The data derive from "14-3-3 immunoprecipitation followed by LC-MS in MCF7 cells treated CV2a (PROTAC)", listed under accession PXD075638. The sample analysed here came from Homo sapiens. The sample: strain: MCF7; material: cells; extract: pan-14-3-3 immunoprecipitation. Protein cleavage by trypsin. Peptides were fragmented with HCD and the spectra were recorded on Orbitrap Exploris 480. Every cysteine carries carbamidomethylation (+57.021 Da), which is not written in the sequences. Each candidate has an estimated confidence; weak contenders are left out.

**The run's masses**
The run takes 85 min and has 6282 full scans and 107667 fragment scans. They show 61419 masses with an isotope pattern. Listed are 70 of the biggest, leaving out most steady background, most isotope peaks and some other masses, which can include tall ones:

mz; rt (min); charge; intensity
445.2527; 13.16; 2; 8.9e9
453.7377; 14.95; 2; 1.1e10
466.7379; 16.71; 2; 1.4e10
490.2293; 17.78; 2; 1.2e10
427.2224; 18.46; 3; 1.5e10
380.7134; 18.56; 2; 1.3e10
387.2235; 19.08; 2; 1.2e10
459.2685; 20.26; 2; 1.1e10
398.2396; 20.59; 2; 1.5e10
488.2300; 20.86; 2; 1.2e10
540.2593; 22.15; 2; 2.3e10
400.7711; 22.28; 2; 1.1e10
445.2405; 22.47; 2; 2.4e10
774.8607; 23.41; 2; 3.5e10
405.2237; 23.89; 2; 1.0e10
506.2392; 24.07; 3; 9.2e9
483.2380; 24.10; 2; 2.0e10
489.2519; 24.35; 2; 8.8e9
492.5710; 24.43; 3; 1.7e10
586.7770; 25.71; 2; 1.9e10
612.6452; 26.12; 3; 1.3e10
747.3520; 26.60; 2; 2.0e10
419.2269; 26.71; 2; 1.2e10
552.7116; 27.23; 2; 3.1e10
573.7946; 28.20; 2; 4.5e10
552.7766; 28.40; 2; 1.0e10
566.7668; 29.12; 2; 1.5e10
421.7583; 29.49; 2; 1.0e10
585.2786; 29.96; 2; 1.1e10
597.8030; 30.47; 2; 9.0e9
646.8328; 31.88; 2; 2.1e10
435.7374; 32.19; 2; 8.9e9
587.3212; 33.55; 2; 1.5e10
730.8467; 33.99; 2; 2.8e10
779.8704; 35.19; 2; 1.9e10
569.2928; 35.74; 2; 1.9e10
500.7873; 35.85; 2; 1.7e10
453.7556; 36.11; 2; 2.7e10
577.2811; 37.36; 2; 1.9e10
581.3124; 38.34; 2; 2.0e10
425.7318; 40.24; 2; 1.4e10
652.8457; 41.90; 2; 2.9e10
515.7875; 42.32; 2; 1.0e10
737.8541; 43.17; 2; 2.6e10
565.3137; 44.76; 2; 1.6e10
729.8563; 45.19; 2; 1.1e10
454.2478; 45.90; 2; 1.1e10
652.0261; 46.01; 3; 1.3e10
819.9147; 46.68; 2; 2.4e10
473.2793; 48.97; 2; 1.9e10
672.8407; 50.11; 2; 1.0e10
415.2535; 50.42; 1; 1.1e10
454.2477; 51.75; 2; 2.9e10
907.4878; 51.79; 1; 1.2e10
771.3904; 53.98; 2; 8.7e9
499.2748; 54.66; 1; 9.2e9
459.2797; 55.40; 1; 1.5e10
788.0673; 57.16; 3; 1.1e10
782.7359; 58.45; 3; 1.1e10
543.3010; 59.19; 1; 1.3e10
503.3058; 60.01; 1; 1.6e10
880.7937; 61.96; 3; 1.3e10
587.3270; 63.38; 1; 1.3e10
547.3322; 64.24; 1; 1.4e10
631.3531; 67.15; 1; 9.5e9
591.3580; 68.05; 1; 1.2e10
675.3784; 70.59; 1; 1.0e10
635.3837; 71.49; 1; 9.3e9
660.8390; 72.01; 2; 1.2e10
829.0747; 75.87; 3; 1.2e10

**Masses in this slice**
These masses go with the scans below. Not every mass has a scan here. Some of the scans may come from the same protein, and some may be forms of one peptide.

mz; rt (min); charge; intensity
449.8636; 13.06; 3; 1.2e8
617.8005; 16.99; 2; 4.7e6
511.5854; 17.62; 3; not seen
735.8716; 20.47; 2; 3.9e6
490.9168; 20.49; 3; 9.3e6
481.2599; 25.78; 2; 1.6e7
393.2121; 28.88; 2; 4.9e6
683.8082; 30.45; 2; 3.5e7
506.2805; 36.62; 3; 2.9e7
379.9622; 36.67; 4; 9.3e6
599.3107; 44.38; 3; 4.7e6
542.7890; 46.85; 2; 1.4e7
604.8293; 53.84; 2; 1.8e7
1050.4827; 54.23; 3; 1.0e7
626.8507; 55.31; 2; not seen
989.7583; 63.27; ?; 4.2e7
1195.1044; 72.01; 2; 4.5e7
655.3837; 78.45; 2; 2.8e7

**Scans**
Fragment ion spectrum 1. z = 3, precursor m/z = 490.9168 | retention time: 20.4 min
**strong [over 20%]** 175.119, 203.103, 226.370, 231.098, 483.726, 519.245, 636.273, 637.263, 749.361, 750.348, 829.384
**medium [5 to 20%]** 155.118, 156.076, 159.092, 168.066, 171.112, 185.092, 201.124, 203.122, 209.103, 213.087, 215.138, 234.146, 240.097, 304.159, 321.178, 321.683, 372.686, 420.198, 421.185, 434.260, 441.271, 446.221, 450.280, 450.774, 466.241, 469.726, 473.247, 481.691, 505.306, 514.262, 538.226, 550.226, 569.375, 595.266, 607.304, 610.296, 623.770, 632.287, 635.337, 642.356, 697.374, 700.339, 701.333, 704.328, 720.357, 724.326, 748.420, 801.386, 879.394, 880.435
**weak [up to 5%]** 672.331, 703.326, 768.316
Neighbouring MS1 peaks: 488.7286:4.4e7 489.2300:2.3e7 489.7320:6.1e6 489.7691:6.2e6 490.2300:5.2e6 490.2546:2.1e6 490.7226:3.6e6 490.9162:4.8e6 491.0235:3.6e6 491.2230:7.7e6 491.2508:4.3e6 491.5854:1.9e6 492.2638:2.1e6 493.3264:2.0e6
Fragment annotation:
b6: 829.38
b7++: 483.73
b8++: 519.25
y5: 505.31
b5: 700.34
y6++: 321.68
y4: 434.26
b4: 514.26
y6: 642.36
y3: 321.18
b10-H2O++: 610.30
imm. W: 159.09
y2: 234.15
a6: 801.39
Ranked matches:
1. VREEWEHAISSK: 0.99
Source protein: E3 ubiquitin-protein ligase MYCBP2 (MYCBP2, O75592)

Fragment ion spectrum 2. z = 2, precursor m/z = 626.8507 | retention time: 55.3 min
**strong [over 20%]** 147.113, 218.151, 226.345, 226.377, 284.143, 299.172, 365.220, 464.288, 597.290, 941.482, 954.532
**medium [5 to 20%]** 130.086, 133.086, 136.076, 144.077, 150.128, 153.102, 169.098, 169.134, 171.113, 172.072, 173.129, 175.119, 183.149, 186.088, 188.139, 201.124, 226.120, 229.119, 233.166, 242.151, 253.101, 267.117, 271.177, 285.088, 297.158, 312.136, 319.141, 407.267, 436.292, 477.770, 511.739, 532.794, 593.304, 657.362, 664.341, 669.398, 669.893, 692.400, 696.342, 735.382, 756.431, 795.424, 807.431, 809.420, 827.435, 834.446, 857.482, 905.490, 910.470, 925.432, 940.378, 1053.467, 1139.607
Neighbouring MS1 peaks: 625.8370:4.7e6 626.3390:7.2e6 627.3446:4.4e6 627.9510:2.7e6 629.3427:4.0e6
Fragment annotation:
y8: 954.53
y1: 147.11
b3: 299.17
y5: 657.36
b2: 171.11
imm. Y: 136.08
y8++: 477.77
y9-H2O++: 532.79
y10: 1139.61
y1-NH3: 130.09
y7: 857.48
b2-H2O: 153.10
y6: 756.43
a3: 271.18
y3: 407.27
Ranked matches:
1. IGQPTVSYFLK: 0.99
Source protein: Large ribosomal subunit protein uL11m (MRPL11, Q9Y3B7)

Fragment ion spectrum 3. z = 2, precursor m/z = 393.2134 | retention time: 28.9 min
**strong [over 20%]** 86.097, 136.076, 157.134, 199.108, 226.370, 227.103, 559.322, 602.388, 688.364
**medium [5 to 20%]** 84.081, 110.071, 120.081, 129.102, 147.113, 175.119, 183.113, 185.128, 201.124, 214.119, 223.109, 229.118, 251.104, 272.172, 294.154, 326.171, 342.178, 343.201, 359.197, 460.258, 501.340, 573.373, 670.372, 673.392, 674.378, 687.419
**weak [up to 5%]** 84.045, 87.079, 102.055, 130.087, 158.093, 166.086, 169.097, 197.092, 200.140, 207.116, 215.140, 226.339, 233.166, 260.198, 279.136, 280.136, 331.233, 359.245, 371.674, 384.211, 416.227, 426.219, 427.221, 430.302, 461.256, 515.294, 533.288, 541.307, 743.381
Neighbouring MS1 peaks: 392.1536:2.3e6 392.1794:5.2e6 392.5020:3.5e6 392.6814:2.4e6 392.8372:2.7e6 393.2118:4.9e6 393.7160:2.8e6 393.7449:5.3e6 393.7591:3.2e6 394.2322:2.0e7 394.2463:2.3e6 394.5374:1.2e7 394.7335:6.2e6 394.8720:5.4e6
Fragment annotation:
y5: 559.32
y6: 688.36
b2: 227.10
a2: 199.11
y4: 460.26
y1: 175.12
y3-NH3: 342.18
b3: 326.17
imm. E-H2O: 84.05
precursor-H2O++: 384.21
b4: 427.22
imm. E: 102.06
y1-NH3: 158.09
y5-H2O: 541.31
Ranked matches:
1. PEVTPSR: 0.98
Source protein: E3 ubiquitin-protein ligase MYCBP2 (MYCBP2, O75592)

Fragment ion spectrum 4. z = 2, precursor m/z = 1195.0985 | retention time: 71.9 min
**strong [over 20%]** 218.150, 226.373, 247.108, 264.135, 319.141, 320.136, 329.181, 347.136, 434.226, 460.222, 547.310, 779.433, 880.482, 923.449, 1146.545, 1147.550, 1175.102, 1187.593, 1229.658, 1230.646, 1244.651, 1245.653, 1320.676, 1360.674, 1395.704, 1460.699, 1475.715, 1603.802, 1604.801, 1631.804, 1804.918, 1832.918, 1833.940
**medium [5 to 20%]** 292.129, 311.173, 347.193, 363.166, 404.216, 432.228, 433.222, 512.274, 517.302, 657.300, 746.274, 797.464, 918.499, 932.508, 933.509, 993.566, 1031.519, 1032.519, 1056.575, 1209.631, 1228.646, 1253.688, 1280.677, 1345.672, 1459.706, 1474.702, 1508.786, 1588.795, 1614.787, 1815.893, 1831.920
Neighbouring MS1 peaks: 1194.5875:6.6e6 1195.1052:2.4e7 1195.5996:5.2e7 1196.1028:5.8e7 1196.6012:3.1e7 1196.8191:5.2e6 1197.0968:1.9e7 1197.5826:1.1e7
Fragment annotation: -
Ranked matches: none found

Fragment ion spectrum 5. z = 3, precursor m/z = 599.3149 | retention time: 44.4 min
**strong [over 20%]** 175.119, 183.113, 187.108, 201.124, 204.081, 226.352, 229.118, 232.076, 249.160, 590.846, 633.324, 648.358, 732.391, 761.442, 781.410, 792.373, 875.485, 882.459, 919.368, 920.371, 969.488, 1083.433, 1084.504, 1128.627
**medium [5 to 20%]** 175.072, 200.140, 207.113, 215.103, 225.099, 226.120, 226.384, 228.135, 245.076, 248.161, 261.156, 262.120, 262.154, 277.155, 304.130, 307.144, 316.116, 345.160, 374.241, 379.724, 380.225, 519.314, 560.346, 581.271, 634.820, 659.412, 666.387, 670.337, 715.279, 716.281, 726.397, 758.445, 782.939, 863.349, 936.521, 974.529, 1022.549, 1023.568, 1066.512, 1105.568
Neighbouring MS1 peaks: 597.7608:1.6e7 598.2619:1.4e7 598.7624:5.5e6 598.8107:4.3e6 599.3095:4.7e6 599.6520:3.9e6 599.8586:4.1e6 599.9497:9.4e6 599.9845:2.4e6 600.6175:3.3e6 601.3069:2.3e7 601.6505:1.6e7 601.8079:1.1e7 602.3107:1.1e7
Fragment annotation:
a2: 204.08
y11: 1128.63
b2: 232.08
y2: 261.16
y15++: 782.94
b3: 345.16
y14++: 726.40
y6: 659.41
y5: 560.35
y3: 374.24
Ranked matches:
1. CAIVSHPADSVVSVLNK: 0.75
Source protein: Solute carrier family 25 member 3 (SLC25A3, Q00325), if the peptide is right

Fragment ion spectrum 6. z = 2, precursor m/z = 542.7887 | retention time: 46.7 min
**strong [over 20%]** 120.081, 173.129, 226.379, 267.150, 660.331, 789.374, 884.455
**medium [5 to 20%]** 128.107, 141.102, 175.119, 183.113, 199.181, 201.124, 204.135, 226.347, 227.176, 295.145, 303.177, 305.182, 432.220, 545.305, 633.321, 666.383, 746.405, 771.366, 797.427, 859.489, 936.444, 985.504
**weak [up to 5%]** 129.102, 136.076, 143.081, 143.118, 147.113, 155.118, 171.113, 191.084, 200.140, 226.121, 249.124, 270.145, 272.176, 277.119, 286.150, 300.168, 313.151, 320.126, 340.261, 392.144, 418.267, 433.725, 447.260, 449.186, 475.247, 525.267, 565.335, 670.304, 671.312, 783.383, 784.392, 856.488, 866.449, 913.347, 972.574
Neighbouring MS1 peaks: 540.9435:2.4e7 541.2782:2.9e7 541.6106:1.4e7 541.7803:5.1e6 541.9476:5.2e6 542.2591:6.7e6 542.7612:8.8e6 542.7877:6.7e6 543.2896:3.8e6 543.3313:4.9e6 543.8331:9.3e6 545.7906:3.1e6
Fragment annotation:
imm. F: 120.08
y8: 884.46
a2: 173.13
y9: 985.50
b2: 201.12
y6: 666.38
y3: 305.18
y7: 797.43
b2-H2O: 183.11
y2: 204.14
b3-H2O: 270.15
y1-H2O: 129.10
y4: 418.27
y5: 565.34
y8-H2O++: 433.73
y1: 147.11
y8-H2O: 866.45
int(TSM): 320.13
Ranked matches:
1. VTSMTFLTGK: 0.99
Source protein: E3 ubiquitin-protein ligase MYCBP2 (MYCBP2, O75592)
Probable co-eluting peptide: FFEDLEQR (2+), giving y1 175.12, b2 295.15, y2 303.18, y3 432.22, y4 545.31, y5 660.33, y6 789.37, y7 936.44

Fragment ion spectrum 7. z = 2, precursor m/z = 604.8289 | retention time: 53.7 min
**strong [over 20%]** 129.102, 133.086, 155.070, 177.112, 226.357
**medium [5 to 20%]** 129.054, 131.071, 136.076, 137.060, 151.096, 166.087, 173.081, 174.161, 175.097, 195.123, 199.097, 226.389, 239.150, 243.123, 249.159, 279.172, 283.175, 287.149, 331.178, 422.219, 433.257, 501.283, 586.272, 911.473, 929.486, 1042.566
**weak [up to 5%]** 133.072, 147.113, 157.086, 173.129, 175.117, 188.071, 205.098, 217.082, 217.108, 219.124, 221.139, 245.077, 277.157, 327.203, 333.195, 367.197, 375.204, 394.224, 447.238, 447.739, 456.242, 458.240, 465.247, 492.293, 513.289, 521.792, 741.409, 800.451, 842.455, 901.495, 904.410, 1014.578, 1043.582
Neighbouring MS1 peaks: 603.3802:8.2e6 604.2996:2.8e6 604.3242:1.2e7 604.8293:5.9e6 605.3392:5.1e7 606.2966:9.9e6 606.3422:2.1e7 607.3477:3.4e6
Fragment annotation: -
Ranked matches: no reliable match

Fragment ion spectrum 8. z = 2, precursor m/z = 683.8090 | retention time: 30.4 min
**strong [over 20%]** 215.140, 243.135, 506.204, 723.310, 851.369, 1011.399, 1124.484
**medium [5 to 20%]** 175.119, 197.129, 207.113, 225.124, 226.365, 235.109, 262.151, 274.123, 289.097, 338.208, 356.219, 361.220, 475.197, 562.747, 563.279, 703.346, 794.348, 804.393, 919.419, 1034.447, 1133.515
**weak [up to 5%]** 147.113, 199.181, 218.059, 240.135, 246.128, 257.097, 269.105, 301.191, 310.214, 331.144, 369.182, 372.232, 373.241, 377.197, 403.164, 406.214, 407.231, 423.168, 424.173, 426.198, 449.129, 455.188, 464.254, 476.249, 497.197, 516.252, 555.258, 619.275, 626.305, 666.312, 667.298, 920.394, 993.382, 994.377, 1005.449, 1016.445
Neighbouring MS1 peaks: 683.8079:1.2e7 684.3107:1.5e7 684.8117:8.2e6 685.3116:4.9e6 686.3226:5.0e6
Fragment annotation:
y9: 1011.40
y8: 851.37
b2: 243.14
a2: 215.14
y6: 723.31
y10: 1124.48
y9++: 506.20
y7: 794.35
y5: 563.28
y3: 361.22
b2-H2O: 225.12
int(IC): 274.12
int(CGA): 289.10
b3: 356.22
y2: 262.15
y10++: 562.75
b3-H2O: 338.21
y1: 175.12
y9-NH3: 994.38
int(CG): 218.06
y4: 476.25
b5-H2O: 555.26
y9-H2O++: 497.20
int(IC-CO): 246.13
int(ICG): 331.14
y9-H2O: 993.38
b4: 516.25
int(CGAC): 449.13
Ranked matches:
1. ELICGACSDVSR: 0.99
Source protein: E3 ubiquitin-protein ligase MYCBP2 (MYCBP2, O75592)

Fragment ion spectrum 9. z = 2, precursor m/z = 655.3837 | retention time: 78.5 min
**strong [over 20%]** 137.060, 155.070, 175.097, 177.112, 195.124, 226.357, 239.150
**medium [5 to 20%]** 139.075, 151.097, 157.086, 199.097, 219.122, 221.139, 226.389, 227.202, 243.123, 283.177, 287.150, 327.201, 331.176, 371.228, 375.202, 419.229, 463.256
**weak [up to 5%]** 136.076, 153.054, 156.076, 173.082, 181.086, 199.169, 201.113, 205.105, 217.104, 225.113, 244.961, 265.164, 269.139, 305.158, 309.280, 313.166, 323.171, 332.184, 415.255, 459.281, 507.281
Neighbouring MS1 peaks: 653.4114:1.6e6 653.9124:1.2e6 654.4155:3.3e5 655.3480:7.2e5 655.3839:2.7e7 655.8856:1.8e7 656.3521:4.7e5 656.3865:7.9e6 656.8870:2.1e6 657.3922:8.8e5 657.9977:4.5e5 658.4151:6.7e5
Fragment annotation: -
Ranked matches: no confident match

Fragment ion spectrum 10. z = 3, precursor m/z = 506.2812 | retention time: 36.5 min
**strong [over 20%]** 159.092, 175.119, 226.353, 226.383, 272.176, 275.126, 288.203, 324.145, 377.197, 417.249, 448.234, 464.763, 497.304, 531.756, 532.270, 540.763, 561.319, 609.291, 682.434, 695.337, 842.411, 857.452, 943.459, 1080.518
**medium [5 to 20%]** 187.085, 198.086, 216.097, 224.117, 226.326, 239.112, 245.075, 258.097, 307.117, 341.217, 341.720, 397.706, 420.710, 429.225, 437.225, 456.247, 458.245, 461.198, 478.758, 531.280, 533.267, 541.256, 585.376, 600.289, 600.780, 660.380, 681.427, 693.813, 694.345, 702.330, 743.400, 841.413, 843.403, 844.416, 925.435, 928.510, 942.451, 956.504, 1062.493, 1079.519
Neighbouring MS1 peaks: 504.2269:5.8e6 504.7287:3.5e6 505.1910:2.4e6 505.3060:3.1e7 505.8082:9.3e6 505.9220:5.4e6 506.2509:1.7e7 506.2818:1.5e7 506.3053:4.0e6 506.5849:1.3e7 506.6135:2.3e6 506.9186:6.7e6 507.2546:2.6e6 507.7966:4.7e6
Fragment annotation:
y4: 448.23
y5: 561.32
b7: 857.45
y1: 175.12
y3: 377.20
b7-NH3++: 420.71
b7++: 429.23
b8: 956.50
b8++: 478.76
b6: 743.40
y6: 660.38
Ranked matches:
1. KREELSNVLAAMR: 0.99
Source protein: Large ribosomal subunit protein eL36 (RPL36, Q9Y3U8)

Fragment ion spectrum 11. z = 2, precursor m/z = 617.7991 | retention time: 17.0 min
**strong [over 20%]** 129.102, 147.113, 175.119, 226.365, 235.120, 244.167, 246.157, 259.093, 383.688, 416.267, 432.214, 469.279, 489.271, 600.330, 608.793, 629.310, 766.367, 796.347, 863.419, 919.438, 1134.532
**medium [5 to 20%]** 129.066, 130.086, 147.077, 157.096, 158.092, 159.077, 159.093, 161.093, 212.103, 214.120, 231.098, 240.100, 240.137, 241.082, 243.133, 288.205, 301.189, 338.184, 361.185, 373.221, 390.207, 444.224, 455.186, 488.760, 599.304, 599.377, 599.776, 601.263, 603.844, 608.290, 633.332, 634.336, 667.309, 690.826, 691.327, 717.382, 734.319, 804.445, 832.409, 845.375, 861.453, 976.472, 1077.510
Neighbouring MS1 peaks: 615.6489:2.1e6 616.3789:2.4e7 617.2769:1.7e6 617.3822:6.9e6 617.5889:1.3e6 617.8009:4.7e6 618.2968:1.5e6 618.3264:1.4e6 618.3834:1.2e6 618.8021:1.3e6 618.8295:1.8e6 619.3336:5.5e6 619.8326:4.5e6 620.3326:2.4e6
Fragment annotation:
y8: 863.42
y8++: 432.21
b2: 259.09
y1-H2O: 129.10
precursor-H2O++: 608.79
y6: 629.31
y7++: 383.69
y1: 147.11
y7: 766.37
y5: 469.28
int(PH): 235.12
y2: 244.17
a2: 231.10
b2-H2O: 241.08
y9++: 488.76
int(AG): 129.07
y1-NH3: 130.09
y3: 301.19
int(EL): 243.13
Ranked matches:
1. EELPHCPAGPK: 0.99
Source protein: E3 ubiquitin-protein ligase MYCBP2 (MYCBP2, O75592)
Probable co-eluting peptide: VGGTSDVEVNEK (2+), giving b2 157.10, b3 214.12, y4 489.27, y6 717.38, y7 832.41, y8 919.44, y10 1077.51, y11 1134.53

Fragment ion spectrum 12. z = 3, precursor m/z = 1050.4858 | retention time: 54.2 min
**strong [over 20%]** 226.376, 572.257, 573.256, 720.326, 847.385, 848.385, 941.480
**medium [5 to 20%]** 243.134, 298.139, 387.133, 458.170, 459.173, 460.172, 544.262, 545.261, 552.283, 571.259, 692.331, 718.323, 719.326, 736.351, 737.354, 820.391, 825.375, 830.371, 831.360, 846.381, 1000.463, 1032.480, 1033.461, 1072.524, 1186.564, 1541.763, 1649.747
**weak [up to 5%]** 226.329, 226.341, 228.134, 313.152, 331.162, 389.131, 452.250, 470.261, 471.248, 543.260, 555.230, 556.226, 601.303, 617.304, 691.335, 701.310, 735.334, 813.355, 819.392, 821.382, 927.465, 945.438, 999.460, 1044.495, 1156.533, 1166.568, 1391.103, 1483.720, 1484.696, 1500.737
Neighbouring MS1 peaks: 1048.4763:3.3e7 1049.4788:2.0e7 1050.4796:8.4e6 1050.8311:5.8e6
Fragment annotation:
y15++: 825.38
y13-H2O++: 719.33
y15: 1649.75
precursor-H2O+++: 1044.50
b13-NH3: 1483.72
b21-NH3++: 1156.53
y21++: 1166.57
y7: 821.38
b13: 1500.74
Ranked matches:
1. QLEGTECPLHVVHPPTGEEFALGCGVCR: 0.60
Source protein: E3 ubiquitin-protein ligase MYCBP2 (MYCBP2, O75592), if the peptide is right

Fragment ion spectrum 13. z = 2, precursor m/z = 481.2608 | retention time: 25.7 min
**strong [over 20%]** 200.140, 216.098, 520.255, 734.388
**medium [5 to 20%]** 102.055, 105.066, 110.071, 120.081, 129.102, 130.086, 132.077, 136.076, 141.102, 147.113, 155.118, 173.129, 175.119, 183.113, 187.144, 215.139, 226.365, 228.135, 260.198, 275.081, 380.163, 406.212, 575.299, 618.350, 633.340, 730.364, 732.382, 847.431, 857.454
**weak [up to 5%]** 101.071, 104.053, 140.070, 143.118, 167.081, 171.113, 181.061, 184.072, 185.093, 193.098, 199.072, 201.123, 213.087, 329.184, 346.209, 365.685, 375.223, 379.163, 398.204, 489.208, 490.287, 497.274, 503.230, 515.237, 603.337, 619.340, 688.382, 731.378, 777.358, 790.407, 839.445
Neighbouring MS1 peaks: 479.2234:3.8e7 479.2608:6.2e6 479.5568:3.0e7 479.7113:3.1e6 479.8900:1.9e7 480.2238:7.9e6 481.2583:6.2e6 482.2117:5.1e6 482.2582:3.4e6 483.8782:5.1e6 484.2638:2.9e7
Fragment annotation:
a2: 200.14
y6: 734.39
y4: 520.26
y5: 633.34
b2: 228.14
y1: 147.11
y1-H2O: 129.10
int(IT-CO): 187.14
int(NC): 275.08
y3: 406.21
y1-NH3: 130.09
int(IT): 215.14
b3: 329.18
y4-NH3: 503.23
Ranked matches:
1. NITINCVK: 0.99
Source protein: E3 ubiquitin-protein ligase MYCBP2 (MYCBP2, O75592)

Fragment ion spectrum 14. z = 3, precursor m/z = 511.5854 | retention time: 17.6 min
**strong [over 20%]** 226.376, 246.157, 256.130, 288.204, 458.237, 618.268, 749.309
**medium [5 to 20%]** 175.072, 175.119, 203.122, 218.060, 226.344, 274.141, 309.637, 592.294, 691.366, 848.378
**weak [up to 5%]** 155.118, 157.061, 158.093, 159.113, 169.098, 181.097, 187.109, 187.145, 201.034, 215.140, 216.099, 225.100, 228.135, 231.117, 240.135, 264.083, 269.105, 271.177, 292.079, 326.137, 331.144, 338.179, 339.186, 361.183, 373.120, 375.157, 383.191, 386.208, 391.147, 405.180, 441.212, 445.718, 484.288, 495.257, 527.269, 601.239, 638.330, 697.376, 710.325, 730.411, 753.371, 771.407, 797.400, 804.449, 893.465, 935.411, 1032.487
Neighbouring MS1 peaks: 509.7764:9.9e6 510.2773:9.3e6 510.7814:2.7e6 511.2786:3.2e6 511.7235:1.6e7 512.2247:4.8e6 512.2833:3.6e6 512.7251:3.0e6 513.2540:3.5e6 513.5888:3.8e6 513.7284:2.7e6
Fragment annotation:
a2: 187.15
b2: 215.14
y13++: 710.33
y9: 1032.49
Ranked matches:
1. LTNTASNHSMDLTK: 0.60
Source protein: Nuclear receptor-interacting protein 1 (NRIP1, P48552), if the peptide is right

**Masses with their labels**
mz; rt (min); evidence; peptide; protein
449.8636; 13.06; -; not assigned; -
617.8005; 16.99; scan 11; EELPHCPAGPK; MYCBP2
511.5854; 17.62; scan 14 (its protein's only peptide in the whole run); LTNTASNHSMDLTK (uncertain); NRIP1, if the peptide is right (rests on one peptide)
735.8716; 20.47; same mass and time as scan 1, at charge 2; VREEWEHAISSK; MYCBP2
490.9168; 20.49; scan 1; VREEWEHAISSK; MYCBP2
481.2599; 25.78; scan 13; NITINCVK; MYCBP2
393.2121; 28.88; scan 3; PEVTPSR; MYCBP2
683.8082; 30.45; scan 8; ELICGACSDVSR; MYCBP2
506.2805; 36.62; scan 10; KREELSNVLAAMR; RPL36
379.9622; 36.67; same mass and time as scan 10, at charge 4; KREELSNVLAAMR; RPL36
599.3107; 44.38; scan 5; CAIVSHPADSVVSVLNK (uncertain); SLC25A3, if the peptide is right
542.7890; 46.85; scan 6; VTSMTFLTGK; MYCBP2
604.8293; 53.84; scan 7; not assigned; -
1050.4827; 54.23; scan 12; QLEGTECPLHVVHPPTGEEFALGCGVCR (uncertain); MYCBP2, if the peptide is right
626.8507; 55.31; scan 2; IGQPTVSYFLK; MRPL11
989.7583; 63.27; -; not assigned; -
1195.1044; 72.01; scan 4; not assigned; -
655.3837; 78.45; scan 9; not assigned; -

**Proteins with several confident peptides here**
- Scans 1, 3, 6, 8, 11 and 13: 6 peptides of E3 ubiquitin-protein ligase MYCBP2 (MYCBP2, O75592). These scans cover residues 3781-3788, 3809-3818, 3984-3995, 4067-4073, 4572-4583 and 4633-4643 of its 4678 residues. Scan 12 may belong here too.